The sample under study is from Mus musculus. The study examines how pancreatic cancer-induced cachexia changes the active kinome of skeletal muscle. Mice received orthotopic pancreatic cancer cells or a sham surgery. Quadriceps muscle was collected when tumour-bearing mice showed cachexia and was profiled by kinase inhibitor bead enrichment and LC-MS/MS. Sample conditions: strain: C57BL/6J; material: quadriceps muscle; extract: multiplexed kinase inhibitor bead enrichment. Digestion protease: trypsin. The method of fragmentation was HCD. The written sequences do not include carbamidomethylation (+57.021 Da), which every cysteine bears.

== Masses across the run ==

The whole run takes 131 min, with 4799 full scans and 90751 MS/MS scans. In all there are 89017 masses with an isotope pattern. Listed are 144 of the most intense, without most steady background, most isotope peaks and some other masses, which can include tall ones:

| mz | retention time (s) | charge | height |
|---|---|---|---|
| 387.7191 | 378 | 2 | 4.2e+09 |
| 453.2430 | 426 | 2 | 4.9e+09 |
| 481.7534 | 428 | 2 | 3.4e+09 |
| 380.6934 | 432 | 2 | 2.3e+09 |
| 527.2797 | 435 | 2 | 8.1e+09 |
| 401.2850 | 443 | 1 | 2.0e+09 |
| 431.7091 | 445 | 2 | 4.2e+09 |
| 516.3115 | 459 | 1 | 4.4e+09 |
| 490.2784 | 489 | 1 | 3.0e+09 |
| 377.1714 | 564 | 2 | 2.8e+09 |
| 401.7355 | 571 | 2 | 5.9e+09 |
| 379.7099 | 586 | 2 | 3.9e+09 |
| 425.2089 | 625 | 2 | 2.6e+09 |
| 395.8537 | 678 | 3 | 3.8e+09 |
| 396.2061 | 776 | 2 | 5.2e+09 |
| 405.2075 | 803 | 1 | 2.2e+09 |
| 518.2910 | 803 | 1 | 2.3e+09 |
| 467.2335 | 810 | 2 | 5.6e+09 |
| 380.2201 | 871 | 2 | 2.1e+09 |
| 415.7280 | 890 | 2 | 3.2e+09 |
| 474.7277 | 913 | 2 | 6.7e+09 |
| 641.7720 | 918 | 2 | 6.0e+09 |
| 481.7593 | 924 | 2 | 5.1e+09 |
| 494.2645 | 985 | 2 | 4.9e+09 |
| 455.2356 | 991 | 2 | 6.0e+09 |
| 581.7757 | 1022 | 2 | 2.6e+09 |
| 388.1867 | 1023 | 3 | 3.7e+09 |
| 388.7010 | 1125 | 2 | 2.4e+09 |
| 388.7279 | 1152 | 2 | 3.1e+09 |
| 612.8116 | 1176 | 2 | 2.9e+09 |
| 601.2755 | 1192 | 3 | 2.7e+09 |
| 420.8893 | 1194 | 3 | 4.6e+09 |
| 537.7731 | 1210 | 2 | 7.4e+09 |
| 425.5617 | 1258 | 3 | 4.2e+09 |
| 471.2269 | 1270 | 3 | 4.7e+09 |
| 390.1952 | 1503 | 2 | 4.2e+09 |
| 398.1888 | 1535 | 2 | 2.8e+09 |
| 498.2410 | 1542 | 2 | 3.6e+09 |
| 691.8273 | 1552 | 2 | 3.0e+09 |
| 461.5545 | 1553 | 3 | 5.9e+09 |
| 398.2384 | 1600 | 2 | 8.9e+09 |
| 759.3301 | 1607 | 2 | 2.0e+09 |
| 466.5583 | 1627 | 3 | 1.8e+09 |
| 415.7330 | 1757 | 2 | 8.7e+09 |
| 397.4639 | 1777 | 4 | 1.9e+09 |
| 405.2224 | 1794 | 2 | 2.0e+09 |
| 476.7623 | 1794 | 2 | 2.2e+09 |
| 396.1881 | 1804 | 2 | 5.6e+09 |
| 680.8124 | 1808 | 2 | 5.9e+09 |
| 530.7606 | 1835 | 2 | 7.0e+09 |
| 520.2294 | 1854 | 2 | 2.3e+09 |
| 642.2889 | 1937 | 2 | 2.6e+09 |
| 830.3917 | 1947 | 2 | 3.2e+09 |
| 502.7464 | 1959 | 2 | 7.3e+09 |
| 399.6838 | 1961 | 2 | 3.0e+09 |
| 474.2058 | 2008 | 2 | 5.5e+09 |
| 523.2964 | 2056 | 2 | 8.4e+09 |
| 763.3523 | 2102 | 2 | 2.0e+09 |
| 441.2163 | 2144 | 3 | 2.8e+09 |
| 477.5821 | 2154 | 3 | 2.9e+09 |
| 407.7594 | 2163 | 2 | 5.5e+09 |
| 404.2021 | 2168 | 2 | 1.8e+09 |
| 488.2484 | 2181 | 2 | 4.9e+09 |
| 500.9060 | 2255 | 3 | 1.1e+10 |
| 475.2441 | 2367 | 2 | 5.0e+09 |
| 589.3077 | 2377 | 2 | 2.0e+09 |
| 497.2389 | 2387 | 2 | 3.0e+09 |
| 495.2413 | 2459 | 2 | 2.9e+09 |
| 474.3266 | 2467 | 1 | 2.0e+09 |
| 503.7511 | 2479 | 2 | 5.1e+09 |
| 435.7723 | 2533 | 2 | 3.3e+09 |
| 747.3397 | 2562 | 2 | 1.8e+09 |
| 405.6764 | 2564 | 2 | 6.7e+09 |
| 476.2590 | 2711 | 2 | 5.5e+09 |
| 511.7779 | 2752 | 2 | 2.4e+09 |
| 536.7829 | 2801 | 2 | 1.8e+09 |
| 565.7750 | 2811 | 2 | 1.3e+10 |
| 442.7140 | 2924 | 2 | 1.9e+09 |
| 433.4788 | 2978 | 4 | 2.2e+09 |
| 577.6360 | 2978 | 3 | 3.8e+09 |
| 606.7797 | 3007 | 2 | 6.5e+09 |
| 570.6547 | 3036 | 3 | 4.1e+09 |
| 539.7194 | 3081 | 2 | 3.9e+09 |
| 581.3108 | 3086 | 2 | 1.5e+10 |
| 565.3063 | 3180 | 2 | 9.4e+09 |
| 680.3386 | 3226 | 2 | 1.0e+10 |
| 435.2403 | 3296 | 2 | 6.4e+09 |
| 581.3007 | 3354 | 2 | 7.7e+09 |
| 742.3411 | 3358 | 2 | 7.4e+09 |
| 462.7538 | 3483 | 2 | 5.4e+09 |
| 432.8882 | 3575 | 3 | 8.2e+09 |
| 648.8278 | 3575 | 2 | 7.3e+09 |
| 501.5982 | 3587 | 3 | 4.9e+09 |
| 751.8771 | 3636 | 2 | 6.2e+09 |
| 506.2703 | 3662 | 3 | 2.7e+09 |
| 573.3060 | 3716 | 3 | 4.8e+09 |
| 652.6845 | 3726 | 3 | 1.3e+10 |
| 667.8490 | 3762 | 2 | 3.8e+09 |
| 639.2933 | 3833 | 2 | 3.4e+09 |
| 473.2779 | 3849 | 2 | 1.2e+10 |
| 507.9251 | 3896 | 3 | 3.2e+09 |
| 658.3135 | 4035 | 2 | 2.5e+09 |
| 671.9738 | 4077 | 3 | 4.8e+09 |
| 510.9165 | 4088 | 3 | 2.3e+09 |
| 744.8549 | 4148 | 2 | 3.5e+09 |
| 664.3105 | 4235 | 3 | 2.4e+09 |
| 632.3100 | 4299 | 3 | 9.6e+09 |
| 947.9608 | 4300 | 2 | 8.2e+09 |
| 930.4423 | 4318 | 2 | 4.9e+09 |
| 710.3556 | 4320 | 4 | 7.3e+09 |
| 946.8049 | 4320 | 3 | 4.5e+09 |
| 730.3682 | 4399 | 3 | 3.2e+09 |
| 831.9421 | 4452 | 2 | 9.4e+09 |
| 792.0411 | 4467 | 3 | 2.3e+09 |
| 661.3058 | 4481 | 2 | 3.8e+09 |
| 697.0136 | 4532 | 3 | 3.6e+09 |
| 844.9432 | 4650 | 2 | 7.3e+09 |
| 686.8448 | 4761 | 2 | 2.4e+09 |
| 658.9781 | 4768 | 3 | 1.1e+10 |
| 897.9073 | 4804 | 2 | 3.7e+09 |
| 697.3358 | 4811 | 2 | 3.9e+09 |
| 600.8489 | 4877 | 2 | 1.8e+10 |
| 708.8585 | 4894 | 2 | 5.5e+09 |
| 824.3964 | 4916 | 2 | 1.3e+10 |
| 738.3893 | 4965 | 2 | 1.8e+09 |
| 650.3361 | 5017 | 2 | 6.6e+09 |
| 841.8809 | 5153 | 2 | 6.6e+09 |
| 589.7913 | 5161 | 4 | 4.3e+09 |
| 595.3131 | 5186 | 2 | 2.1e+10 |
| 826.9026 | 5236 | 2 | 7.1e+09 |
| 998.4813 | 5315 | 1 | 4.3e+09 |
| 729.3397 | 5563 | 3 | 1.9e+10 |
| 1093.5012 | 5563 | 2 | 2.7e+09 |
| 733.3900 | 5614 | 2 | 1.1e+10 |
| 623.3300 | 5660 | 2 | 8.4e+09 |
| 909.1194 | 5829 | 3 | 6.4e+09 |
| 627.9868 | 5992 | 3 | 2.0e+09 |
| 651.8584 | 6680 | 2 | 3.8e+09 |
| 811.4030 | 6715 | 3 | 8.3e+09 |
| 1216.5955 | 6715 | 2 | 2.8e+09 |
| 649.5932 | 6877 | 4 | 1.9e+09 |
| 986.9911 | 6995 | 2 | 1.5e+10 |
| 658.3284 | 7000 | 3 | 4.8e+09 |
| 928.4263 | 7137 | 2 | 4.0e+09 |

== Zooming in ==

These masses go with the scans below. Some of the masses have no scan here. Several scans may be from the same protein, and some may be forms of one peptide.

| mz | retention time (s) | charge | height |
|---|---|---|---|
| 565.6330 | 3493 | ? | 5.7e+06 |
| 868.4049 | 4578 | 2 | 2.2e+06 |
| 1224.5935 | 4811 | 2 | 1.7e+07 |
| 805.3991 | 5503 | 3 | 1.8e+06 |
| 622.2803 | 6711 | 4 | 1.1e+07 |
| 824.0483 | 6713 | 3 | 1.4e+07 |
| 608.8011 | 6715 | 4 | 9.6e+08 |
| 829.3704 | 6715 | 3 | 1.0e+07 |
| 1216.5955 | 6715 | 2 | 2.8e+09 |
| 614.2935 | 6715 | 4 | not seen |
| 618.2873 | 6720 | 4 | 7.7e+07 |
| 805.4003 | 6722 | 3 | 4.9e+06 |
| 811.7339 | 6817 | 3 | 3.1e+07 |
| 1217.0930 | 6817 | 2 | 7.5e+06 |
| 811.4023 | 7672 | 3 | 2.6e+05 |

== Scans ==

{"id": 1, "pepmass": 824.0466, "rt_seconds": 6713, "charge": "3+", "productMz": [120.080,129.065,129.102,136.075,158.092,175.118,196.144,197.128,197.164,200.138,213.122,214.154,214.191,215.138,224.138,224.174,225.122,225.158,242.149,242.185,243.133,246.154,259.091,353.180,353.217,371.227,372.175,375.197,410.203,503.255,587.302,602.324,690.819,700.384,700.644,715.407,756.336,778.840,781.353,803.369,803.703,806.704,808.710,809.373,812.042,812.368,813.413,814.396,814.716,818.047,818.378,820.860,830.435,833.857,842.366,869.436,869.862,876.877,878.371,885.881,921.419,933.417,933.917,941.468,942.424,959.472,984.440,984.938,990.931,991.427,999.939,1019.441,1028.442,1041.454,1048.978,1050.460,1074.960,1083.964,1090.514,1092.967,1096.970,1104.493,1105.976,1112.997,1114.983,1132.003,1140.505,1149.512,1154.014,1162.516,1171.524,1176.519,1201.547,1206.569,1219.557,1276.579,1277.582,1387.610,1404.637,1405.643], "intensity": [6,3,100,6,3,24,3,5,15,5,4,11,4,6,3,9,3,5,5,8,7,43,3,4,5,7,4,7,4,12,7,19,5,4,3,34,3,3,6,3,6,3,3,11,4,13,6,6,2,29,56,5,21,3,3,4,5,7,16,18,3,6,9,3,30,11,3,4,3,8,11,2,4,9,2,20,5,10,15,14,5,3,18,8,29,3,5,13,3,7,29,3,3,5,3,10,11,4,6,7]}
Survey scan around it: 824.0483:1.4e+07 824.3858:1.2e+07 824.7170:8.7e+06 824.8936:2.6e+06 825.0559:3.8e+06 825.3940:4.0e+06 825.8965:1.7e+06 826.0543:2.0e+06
Top hit: unassigned

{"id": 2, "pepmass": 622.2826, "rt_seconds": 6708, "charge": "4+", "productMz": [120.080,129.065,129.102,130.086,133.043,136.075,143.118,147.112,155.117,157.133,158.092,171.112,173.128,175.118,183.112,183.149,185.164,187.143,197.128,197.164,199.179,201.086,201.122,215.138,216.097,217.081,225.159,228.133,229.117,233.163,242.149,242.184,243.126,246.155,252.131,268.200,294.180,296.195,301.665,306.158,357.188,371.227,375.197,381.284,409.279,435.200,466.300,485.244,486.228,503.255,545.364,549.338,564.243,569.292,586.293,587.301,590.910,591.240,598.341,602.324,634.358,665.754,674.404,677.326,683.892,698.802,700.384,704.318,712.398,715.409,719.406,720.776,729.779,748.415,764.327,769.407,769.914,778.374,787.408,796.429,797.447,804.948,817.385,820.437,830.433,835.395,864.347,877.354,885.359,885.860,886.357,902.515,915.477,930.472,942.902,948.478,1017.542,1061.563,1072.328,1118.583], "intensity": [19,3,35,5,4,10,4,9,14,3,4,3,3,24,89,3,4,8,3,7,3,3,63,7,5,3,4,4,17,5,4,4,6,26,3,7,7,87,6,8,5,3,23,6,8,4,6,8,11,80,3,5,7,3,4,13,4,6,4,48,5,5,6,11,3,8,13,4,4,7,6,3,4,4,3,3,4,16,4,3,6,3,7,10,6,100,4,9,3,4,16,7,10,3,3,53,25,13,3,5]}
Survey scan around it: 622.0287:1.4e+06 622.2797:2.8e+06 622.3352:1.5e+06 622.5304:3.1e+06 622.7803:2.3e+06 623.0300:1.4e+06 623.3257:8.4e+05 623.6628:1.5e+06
Top hit: KLETDISQIQGEM(+15.99)EDIVQEAR + a calcium ion in place of two protons (+37.947 Da) (site open), probability 0.90
Source protein: Myosin-4 (Myh4, Q5SX39) (or a close relative)
Labelled peaks:
  503.255 y4
  602.324 y5
  246.155 y2
  175.118 y1
  375.197 y3
  700.384 b6
  587.301 b5
  486.228 y4-NH3
  915.477 b8
  877.354 b15-H2O++
  485.244 y4-H2O
  715.409 y6
  830.433 y7
  301.665 y5++
  243.126 y4-H2O++
  357.188 y3-H2O
  885.860 y15-NH3++ isotope
  158.092 y1-NH3
  225.159 b2-NH3
  242.184 b2
  769.407 b7-H2O
  371.227 b3
  764.327 b13++
  942.902 b16++
  252.131 y4++
  569.292 b5-H2O
  885.359 y15-NH3++

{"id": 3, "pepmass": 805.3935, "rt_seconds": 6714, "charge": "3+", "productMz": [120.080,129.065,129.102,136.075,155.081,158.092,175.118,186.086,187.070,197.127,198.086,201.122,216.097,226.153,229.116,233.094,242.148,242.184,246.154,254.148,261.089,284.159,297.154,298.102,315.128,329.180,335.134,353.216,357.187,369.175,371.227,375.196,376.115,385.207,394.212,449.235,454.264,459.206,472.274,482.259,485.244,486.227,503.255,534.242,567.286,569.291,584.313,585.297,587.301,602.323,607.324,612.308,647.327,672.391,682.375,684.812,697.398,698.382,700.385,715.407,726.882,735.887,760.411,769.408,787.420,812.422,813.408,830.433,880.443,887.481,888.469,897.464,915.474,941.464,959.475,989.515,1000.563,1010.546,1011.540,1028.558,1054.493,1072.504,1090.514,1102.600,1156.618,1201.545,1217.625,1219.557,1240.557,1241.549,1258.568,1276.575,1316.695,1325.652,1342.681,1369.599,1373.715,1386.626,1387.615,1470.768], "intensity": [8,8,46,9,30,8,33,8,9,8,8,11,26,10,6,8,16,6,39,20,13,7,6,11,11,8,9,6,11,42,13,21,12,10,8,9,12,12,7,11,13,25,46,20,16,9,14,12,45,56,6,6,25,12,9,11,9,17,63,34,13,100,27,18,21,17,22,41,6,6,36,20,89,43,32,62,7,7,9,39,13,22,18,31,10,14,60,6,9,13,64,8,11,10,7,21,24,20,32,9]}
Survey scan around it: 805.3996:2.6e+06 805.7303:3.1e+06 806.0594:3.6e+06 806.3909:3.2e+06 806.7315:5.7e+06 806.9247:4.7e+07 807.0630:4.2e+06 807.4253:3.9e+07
Top hit: no confident match

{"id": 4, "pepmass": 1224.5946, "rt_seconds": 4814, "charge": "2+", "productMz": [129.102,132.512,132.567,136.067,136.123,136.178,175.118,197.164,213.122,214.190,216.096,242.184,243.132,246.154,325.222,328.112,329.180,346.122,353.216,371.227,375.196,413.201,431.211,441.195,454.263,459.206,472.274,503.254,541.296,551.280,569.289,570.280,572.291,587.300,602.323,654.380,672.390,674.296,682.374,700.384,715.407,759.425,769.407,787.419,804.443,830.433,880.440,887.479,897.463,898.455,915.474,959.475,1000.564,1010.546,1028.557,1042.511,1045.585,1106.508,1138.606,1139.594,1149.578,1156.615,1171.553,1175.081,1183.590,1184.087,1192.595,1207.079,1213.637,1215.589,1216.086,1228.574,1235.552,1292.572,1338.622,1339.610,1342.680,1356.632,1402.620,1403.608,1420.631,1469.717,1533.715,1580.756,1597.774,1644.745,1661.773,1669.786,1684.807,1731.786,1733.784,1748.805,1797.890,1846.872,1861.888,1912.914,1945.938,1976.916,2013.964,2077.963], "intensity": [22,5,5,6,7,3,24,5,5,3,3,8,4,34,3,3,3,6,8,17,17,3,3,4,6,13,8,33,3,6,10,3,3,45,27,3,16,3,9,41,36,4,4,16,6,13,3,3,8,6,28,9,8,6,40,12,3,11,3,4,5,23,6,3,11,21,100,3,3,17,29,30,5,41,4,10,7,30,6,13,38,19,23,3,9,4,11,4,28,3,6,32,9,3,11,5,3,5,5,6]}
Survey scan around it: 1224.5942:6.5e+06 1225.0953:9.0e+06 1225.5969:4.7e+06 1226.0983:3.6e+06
Relative to scan 2, this peptide measures about 37.93 Da lighter. The peaks in common include scan 2's b8, y1, y2, y3, y4, y5, y6 and y7.
Top hit: KLETDISQIQGEM(+15.99)EDIVQEAR, probability 0.99
Source protein: Myosin-4 (Myh4, Q5SX39) (or a close relative)
Labelled peaks:
  1192.595 parent-CH4SO++
  587.300 b5
  1292.572 y11
  700.384 b6
  1028.557 b9
  1420.631 y12
  715.407 y6
  246.154 y2
  503.254 y4
  1748.805 y15
  1228.574 y11-CH4SO
  1356.632 y12-CH4SO
  1216.086 parent-NH3++
  915.474 b8
  1684.807 y15-CH4SO
  602.323 y5
  175.118 y1
  1533.715 y13
  1156.615 b10
  1469.717 y13-CH4SO
  371.227 b3
  375.196 y3
  1215.589 parent-H2O++
  672.390 a6
  787.419 b7
  830.433 y7
  1403.608 y12-NH3
  459.206 internal-LETD
  1042.511 y9-CH4SO
  1661.773 y14
  1106.508 y9
  1861.888 y16
  569.289 b5-H2O
  1797.890 y16-CH4SO
  959.475 y8
  1597.774 y14-CH4SO
  682.374 b6-H2O
  353.216 b3-H2O
  472.274 b4
  1000.564 a9
  242.184 b2
  897.463 b8-H2O
  1342.680 b12
  898.455 b8-NH3
  1010.546 b9-H2O
  1733.784 b15
  1402.620 y12-H2O
  346.122 internal-ETD
  2077.963 y18
  454.263 b4-H2O
  1171.553 y10-CH4SO
  1235.552 y10
  2013.964 y18-CH4SO
  1976.916 y17
  1912.914 y17-CH4SO
  1139.594 b10-NH3
  243.132 internal-LE
  769.407 b7-H2O
  1644.745 y14-NH3
  1669.786 b15-CH4SO
  759.425 a7
  1213.637 b11
  1846.872 b16
  1731.786 y15-NH3
  214.190 a2
  329.180 internal-ISQ
  1945.938 b17
  1138.606 b10-H2O
  328.112 internal-ETD-H2O
  216.096 internal-SQ
  887.479 a8

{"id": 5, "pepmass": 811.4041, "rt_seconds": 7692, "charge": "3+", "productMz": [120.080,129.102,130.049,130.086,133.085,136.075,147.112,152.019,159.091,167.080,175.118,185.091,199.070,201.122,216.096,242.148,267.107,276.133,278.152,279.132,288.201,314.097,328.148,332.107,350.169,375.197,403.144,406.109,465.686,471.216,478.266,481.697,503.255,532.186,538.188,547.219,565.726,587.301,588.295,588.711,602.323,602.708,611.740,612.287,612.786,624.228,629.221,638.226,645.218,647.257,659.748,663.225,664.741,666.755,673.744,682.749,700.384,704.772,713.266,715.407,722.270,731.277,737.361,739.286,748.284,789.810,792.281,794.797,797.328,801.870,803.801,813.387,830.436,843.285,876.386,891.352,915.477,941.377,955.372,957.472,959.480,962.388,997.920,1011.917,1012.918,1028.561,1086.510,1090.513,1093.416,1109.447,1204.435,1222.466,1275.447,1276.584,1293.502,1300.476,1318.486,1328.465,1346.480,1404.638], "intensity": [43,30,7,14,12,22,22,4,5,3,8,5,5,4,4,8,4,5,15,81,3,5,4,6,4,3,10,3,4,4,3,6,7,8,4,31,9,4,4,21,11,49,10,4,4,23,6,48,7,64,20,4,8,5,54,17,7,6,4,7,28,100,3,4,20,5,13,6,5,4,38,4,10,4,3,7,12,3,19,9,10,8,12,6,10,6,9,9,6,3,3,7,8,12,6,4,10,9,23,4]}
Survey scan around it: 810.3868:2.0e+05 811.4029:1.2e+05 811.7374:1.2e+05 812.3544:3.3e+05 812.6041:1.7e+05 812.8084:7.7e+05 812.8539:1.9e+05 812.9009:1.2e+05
Compared with scan 4, this peptide measures about 15.98 Da lighter. Recurring here: that scan's b9, y1, y3, y4, y5, y6, y7 and y8. Shifted by that mass: that scan's y9 to 1090.513, y11 to 1276.584, y12 to 1404.638.
Top hit: KLETDISQIQGEMEDIVQEAR, probability 0.90
Source protein: Myosin-4 (Myh4, Q5SX39) (or a close relative)
Labelled peaks:
  915.477 b8
  1276.584 y11
  602.323 y5
  830.436 y7
  959.480 y8
  1090.513 y9
  175.118 y1
  700.384 b6
  503.255 y4
  715.407 y6
  1028.561 b9
  1404.638 y12
  587.301 b5
  737.361 b13++
  375.197 y3

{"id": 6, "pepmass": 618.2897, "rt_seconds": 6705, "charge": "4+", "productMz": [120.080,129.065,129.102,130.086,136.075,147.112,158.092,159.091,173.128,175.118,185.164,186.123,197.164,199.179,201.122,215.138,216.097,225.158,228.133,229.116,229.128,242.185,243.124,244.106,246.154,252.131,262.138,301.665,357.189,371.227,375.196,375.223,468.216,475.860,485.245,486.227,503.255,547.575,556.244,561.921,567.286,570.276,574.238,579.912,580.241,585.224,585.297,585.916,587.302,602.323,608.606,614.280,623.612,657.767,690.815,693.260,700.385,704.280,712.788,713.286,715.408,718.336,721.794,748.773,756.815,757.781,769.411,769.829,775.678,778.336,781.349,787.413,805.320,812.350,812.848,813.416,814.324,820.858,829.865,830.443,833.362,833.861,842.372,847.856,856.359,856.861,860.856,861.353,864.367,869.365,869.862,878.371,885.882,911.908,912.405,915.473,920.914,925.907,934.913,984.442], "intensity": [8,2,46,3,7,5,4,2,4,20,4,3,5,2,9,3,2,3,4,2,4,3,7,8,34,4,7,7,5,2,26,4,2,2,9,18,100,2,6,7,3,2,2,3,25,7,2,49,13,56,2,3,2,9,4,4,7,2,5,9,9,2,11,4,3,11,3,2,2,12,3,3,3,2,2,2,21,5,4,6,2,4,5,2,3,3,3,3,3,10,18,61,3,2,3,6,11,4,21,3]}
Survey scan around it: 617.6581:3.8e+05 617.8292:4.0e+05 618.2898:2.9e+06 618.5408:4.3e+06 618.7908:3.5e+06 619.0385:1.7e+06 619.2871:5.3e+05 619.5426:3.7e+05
Against scan 2, this peptide measures about 15.97 Da lighter. Shared peaks include scan 2's y1, y2, y3, y4, y4++, y5, y5++ and y6. Moved by the same mass, divided by the ion's charge: scan 2's b16++ to 934.913.
Top hit: KLETDISQIQGEMEDIVQEAR, carrying a calcium ion in place of two protons (+37.947 Da) at an undetermined site, probability 0.90
Source protein: Myosin-4 (Myh4, Q5SX39) (or a close relative)
Labelled peaks:
  503.255 y4
  878.371 b15++
  602.323 y5
  246.154 y2
  375.196 y3
  934.913 b16++
  175.118 y1
  486.227 y4-NH3
  869.862 b15-NH3++
  587.302 b5
  778.336 y13++
  721.794 y12++
  869.365 b15-H2O++
  657.767 y11++
  715.408 y6
  485.245 y4-H2O
  201.122 internal-IS
  713.286 y12-NH3++
  700.385 b6
  243.124 y4-H2O++
  301.665 y5++
  915.473 b8
  712.788 y12-H2O++
  820.858 b14++
  842.372 y14++
  357.189 y3-H2O
  158.092 y1-NH3
  252.131 y4++
  690.815 b12++
  173.128 internal-IS-CO
  228.133 internal-VQ
  833.861 y14-H2O++ isotope
  229.128 y2-NH3
  925.907 b16-H2O++
  984.442 b17++
  225.158 b2-NH3
  885.882 y15++
  242.185 b2
  769.411 b7-H2O
  787.413 b7
  769.829 y13-NH3++
  812.848 b14-NH3++ isotope
  229.116 internal-DI
  216.097 internal-SQ
  371.227 b3
  585.297 y5-NH3
  570.276 b5-NH3
  812.350 b14-NH3++
  833.362 y14-H2O++

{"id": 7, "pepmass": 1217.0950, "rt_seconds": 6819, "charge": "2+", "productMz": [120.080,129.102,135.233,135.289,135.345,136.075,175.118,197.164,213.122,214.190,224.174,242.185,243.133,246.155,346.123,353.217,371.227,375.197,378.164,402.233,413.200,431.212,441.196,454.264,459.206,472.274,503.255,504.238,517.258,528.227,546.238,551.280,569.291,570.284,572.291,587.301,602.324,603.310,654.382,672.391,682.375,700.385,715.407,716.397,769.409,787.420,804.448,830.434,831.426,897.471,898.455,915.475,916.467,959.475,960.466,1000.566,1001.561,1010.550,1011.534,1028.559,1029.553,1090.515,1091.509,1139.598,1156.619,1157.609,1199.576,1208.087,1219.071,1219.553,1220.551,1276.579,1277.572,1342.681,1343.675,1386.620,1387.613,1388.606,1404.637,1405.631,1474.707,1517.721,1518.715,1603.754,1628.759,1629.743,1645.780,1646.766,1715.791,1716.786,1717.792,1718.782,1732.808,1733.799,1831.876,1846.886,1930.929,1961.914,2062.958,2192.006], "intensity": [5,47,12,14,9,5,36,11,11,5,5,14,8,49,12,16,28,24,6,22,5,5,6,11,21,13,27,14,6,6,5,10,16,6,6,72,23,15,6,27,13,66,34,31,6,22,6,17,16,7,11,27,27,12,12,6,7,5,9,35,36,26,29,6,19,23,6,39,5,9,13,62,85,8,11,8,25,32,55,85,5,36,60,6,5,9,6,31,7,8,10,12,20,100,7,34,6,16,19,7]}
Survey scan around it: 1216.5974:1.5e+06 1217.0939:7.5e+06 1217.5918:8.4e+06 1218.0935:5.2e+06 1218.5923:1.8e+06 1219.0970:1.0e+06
Against scan 5, the neutral mass is about 0.98 Da heavier. The peaks in common include scan 5's y3, y4, y5, y6, y7, y8, y9 and y11. Moved by the same mass: scan 5's y12 to 1405.631.
Top hit: KLETDISQIQ(+0.98)GEMEDIVQEAR, probability 0.85
Source protein: Myosin-4 (Myh4, Q5SX39) (or a close relative)
Labelled peaks:
  1733.799 y15
  1277.572 y11 isotope
  1405.631 y12
  587.301 b5
  700.385 b6
  1276.579 y11
  1518.715 y13
  246.155 y2
  1208.087 parent-H2O++
  175.118 y1
  1029.553 b9 isotope
  1028.559 b9
  715.407 y6
  1846.886 y16
  1388.606 y12-NH3
  1646.766 y14
  1091.509 y9 isotope
  371.227 b3
  503.255 y4
  672.391 a6
  915.475 b8
  1090.515 y9
  1387.613 y12-H2O
  375.197 y3
  1157.609 b10
  602.324 y5
  787.420 b7
  459.206 internal-LETD
  2062.958 y18
  830.434 y7
  353.217 b3-H2O
  569.291 b5-H2O
  1961.914 y17
  242.185 b2
  472.274 b4
  682.375 b6-H2O
  1220.551 y10 isotope
  1718.782 b15
  346.123 internal-ETD
  959.475 y8
  898.455 b8-NH3
  1343.675 b12
  454.264 b4-H2O
  1717.792 y15-NH3 isotope
  1011.534 b9-NH3
  1219.553 y10
  1629.743 y14-NH3
  1716.786 y15-NH3
  243.133 internal-LE
  897.471 b8-H2O
  2192.006 y19
  1715.791 y15-H2O
  1831.876 b16
  769.409 b7-H2O
  1930.929 b17
  1603.754 b14
  1139.598 b10-H2O
  1000.566 a9
  1010.550 b9-H2O
  214.190 a2
  1474.707 b13
  1628.759 y14-H2O
  224.174 b2-H2O

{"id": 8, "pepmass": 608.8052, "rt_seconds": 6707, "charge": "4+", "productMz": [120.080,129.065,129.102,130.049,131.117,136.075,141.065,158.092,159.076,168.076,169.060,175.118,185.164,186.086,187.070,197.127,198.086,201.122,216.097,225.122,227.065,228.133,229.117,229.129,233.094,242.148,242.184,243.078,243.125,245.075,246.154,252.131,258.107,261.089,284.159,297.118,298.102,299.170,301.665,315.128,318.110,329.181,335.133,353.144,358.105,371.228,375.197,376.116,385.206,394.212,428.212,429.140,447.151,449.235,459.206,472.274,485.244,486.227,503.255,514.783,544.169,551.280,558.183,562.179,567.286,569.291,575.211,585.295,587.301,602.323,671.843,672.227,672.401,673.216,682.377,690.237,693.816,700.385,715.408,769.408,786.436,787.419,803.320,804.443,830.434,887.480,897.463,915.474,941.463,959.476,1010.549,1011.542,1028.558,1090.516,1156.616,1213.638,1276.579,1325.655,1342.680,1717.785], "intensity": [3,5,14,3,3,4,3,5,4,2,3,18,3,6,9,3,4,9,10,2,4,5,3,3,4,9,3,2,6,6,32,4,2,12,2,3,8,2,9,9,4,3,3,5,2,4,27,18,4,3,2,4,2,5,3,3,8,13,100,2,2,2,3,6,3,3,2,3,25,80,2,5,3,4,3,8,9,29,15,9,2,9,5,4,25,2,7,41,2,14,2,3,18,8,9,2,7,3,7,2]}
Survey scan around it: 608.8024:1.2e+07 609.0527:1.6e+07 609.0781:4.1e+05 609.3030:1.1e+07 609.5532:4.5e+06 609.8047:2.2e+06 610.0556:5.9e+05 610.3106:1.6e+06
The same neutral mass as scan 5, at another charge, but 16 min earlier. The peaks in common include that scan's y3, y4, y5, y6, y7, y8, y9 and y11.
Top hit: KLETDISQIQGEMEDIVQEAR, probability 0.99
Source protein: Myosin-4 (Myh4, Q5SX39) (or a close relative)
Labelled peaks:
  503.255 y4
  602.323 y5
  915.474 b8
  246.154 y2
  700.385 b6
  375.197 y3
  587.301 b5
  830.434 y7
  376.116 internal-MED
  175.118 y1
  1028.558 b9
  715.408 y6
  959.476 y8
  486.227 y4-NH3
  261.089 internal-EM
  216.097 internal-SQ
  1156.616 b10
  787.419 b7
  769.408 b7-H2O
  315.128 internal-QGE
  187.070 internal-GE
  242.148 internal-QI
  693.816 y12-H2O++
  201.122 internal-IS
  301.665 y5++
  1090.516 y9
  485.244 y4-H2O
  1342.680 b12
  1276.579 y11
  897.463 b8-H2O
  186.086 internal-QG
  243.125 y4-H2O++
  245.075 internal-ED
  228.133 internal-VQ
  158.092 y1-NH3
  449.235 b8-H2O++
  385.206 b7-H2O++
  233.094 internal-EM-CO
  159.076 internal-GE-CO
  252.131 y4++
  198.086 internal-SQ-H2O
  371.228 b3
  227.065 internal-ED-H2O
  318.110 internal-GEM
  297.118 internal-QGE-H2O
  229.117 internal-DI
  394.212 b7++
  459.206 internal-LETD
  569.291 b5-H2O
  682.377 b6-H2O
  585.295 y5-NH3
  329.181 internal-ISQ
  229.129 y2-NH3
  242.184 b2
  472.274 b4
  1325.655 b12-NH3
  169.060 internal-GE-H2O
  941.463 y8-H2O
  671.843 b12++
  428.212 internal-IQGE
  258.107 internal-QE
  358.105 internal-MED-H2O
  447.151 internal-GEME
  1213.638 b11
  1717.785 b15
  887.480 a8
  1010.549 b9-H2O
  514.783 b9++
  299.170 internal-IQG
  243.078 internal-EM-H2O

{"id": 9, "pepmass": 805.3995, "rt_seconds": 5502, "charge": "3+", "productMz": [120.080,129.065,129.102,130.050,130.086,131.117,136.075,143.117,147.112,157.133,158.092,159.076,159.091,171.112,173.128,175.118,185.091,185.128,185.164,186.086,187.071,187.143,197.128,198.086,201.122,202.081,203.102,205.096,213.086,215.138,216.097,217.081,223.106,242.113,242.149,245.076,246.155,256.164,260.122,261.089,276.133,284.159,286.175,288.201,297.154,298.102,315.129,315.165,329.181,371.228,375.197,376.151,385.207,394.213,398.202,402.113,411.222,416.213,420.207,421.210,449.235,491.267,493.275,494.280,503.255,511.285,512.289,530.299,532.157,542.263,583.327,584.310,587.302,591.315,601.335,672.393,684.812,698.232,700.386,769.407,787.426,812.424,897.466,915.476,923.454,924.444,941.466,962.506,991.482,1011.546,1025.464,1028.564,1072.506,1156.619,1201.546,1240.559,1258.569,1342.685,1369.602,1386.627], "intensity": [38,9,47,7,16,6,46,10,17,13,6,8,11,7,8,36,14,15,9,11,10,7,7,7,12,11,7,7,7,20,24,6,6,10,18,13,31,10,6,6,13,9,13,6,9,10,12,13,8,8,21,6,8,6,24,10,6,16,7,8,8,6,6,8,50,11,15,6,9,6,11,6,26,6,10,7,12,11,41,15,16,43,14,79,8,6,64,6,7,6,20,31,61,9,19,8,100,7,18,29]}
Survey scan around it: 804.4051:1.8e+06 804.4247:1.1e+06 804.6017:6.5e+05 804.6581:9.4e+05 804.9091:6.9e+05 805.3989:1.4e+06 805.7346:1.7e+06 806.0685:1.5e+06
Against scan 5, the neutral mass is about 18.01 Da lighter. The peaks in common include scan 5's b5, b6, b8, b9, y1, y3 and y4. Moved by the same mass: that scan's y7 to 812.424, y8 to 941.466, y9 to 1072.506, y11 to 1258.569, y12 to 1386.627.
Top hit: KLETDISQIQGEMED(-18.01)IVQEAR, probability 0.75
Source protein: Myosin-4 (Myh4, Q5SX39) (or a close relative), if the peptide is right
Labelled peaks:
  1258.569 y11
  915.476 b8
  941.466 y8
  1072.506 y9
  503.255 y4
  812.424 y7
  700.386 b6
  175.118 y1
  246.155 y2
  1028.564 b9
  1386.627 y12
  587.302 b5
  216.097 internal-SQ
  398.202 y7-NH3++
  375.197 y3
  1201.546 y10
  1369.602 y12-NH3
  242.149 internal-QI
  769.407 b7-H2O
  897.466 b8-H2O
  201.122 internal-IS
  315.129 internal-QGE
  684.812 y12-H2O++
  186.086 internal-QG
  187.071 internal-GE
  1156.619 b10
  449.235 b8-H2O++
  1240.559 y11-H2O
  923.454 y8-H2O
  159.076 internal-GE-CO
  329.181 internal-ISQ
  385.207 b7-H2O++
  371.228 b3
  173.128 internal-IS-CO
  198.086 internal-SQ-H2O
  1342.685 b12
  672.393 a6
  261.089 internal-EM
  924.444 y8-NH3
  217.081 internal-TD
  158.092 y1-NH3
  584.310 y5-H2O
  394.213 b7++

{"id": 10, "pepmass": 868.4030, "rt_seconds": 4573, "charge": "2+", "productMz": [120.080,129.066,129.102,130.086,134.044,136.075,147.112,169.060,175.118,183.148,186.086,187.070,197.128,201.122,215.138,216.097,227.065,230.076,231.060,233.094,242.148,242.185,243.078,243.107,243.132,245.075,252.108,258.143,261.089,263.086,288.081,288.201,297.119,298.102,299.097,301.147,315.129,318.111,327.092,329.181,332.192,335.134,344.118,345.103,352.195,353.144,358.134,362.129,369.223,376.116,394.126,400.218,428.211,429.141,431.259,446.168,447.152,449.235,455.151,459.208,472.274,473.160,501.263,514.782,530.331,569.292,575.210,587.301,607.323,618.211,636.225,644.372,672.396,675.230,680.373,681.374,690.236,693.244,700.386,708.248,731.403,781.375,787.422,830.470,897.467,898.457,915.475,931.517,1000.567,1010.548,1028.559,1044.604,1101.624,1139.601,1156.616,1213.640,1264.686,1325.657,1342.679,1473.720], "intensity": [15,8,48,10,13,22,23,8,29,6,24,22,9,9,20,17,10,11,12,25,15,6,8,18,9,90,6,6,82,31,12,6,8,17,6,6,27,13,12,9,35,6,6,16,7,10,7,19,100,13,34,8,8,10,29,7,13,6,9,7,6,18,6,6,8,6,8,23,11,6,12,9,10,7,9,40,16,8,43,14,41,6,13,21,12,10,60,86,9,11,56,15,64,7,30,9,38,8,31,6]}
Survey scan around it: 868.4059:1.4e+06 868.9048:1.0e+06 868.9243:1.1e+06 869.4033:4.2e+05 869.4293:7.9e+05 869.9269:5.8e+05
Relative to scan 5, this peptide measures about 696.40 Da lighter. Shared peaks include that scan's b5, b6, b8 and b9. Shifted by that mass: that scan's y8 to 263.086 (y2 here), y12 to 708.248 (y6 here).
Top hit: KLETDISQIQGEMED, probability 0.99
Source protein: Myosin-4 (Myh4, Q5SX39) (or a close relative)
Labelled peaks:
  245.075 y2-H2O
  915.475 b8
  1028.559 b9
  700.386 b6
  394.126 y3
  1342.679 b12
  263.086 y2
  1156.616 b10
  315.129 internal-QGE
  587.301 b5
  690.236 y6-H2O
  708.248 y6
  134.044 y1
  447.152 internal-GEME
  318.111 internal-GEM
  376.116 y3-H2O
  787.422 b7
  897.467 b8-H2O
  1010.548 b9-H2O
  607.323 b11++
  1213.640 b11
  329.181 internal-ISQ
  1000.567 a9
  297.119 internal-QGE-H2O
  1325.657 b12-NH3
  428.211 internal-IQGE
  446.168 internal-QGEM
  459.208 internal-LETD
  1473.720 b13
  449.235 b8-H2O++
  569.292 b5-H2O
  242.185 b2
  472.274 b4
  514.782 b9++

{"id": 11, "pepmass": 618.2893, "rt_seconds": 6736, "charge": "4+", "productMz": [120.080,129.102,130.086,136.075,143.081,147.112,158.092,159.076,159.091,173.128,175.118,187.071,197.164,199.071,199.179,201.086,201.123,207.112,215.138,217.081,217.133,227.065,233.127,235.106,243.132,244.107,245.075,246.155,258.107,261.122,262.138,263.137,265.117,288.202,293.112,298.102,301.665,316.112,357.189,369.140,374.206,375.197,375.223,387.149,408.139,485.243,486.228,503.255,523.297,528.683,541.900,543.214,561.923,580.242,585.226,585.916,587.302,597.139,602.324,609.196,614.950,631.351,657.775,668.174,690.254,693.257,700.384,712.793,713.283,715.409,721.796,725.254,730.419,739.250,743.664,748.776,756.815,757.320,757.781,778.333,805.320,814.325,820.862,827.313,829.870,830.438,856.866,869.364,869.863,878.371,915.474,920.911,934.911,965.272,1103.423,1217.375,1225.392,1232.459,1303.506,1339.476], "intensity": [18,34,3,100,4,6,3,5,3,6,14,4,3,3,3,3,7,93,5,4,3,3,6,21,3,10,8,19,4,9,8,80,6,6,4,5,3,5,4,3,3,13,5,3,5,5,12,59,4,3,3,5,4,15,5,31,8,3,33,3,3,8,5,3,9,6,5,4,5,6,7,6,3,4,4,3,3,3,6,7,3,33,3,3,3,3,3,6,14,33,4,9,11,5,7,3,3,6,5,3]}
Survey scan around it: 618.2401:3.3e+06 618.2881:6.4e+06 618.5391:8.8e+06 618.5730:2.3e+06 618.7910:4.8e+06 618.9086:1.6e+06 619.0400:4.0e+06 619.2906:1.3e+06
Same precursor as scan 6. The peaks in common include scan 6's y2, y3, y4, y5, y5++, y6, y12++ and y13++.
Top hit: KLETDISQIQGEMEDIVQEAR plus a calcium ion in place of two protons (+37.947 Da), site not determined, probability 0.90
Source protein: Myosin-4 (Myh4, Q5SX39) (or a close relative)
Labelled peaks:
  503.255 y4
  602.324 y5
  878.371 b15++
  246.155 y2
  175.118 y1
  869.863 b15-NH3++
  375.197 y3
  486.228 y4-NH3
  934.911 b16++
  587.302 b5
  778.333 y13++
  721.796 y12++
  715.409 y6
  869.364 b15-H2O++
  713.283 y12-NH3++
  485.243 y4-H2O
  700.384 b6
  357.189 y3-H2O
  712.793 y12-H2O++
  915.474 b8
  820.862 b14++
  830.438 y7
  158.092 y1-NH3
  301.665 y5++

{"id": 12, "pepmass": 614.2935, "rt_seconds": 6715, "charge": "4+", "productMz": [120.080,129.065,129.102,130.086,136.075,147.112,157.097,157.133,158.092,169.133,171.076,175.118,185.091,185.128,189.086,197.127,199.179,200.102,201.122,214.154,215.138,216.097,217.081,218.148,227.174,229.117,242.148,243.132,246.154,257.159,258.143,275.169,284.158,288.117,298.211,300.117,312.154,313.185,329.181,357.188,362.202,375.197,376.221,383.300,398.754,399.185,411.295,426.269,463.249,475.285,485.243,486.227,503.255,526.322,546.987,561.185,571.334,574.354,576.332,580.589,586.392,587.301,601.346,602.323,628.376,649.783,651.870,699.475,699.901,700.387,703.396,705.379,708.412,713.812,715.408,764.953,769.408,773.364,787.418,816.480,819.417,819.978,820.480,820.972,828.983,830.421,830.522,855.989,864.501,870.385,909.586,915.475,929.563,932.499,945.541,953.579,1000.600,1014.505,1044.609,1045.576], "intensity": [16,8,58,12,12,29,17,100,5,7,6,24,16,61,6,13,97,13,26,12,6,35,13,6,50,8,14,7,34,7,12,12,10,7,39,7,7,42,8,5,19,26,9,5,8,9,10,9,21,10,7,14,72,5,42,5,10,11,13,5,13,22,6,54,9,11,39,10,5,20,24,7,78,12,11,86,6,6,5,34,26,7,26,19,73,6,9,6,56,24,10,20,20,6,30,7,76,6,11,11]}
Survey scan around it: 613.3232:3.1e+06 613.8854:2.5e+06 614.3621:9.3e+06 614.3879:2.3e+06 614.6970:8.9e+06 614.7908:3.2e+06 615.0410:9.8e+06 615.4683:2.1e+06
Compared with scan 8, this peptide measures about 21.95 Da heavier. Shared peaks include that scan's b7, b8, y1, y2, y3, y4, y5 and y6.
Top hit: KLETDISQIQGEMEDIVQEAR with a sodium ion in place of a proton (+21.982 Da); the site is not settled, probability 0.90
Source protein: Myosin-4 (Myh4, Q5SX39) (or a close relative)
Labelled peaks:
  503.255 y4
  602.323 y5
  246.154 y2
  375.197 y3
  175.118 y1
  870.385 b15++
  587.301 b5
  700.387 b6
  915.475 b8
  486.227 y4-NH3
  713.812 y12++
  715.408 y6
  649.783 y11++
  485.243 y4-H2O
  769.408 b7-H2O
  357.188 y3-H2O
  787.418 b7
  158.092 y1-NH3

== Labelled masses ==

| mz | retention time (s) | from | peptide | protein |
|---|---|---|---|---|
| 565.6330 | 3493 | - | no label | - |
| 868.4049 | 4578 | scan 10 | KLETDISQIQGEMED | Myh4 (or a close relative) |
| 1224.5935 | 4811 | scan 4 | KLETDISQIQGEM(+15.99)EDIVQEAR | Myh4 (or a close relative) |
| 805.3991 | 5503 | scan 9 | KLETDISQIQGEMED(-18.01)IVQEAR (uncertain) | Myh4 (or a close relative), if the peptide is right |
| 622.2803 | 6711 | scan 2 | KLETDISQIQGEM(+15.99)EDIVQEAR plus a calcium ion in place of two protons (+37.947 Da), site not determined | Myh4 (or a close relative) |
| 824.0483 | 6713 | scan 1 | no label | - |
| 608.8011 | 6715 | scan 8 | KLETDISQIQGEMEDIVQEAR | Myh4 (or a close relative) |
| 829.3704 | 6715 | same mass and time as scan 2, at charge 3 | KLETDISQIQGEM(+15.99)EDIVQEAR and a calcium ion in place of two protons (+37.947 Da), position not fixed by the fragments | Myh4 (or a close relative) |
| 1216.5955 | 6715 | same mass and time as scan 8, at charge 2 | KLETDISQIQGEMEDIVQEAR | Myh4 (or a close relative) |
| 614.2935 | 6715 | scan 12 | KLETDISQIQGEMEDIVQEAR with a sodium ion in place of a proton (+21.982 Da); the site is not settled | Myh4 (or a close relative) |
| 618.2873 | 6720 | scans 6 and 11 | KLETDISQIQGEMEDIVQEAR + a calcium ion in place of two protons (+37.947 Da) (site open) | Myh4 (or a close relative) |
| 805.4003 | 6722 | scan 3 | no label | - |
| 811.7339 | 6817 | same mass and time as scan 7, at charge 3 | KLETDISQIQ(+0.98)GEMEDIVQEAR | Myh4 (or a close relative) |
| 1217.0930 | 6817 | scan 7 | KLETDISQIQ(+0.98)GEMEDIVQEAR | Myh4 (or a close relative) |
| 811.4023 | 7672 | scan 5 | KLETDISQIQGEMEDIVQEAR | Myh4 (or a close relative) |

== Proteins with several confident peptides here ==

- Scans 2, 4, 5, 6, 7, 8, 10, 11 and 12: 2 peptides of Myosin-4 (Myh4, Q5SX39). These scans cover residues 1733-1753 of its 1939 residues. Each could also come from a close relative. Scan 9 may belong here too.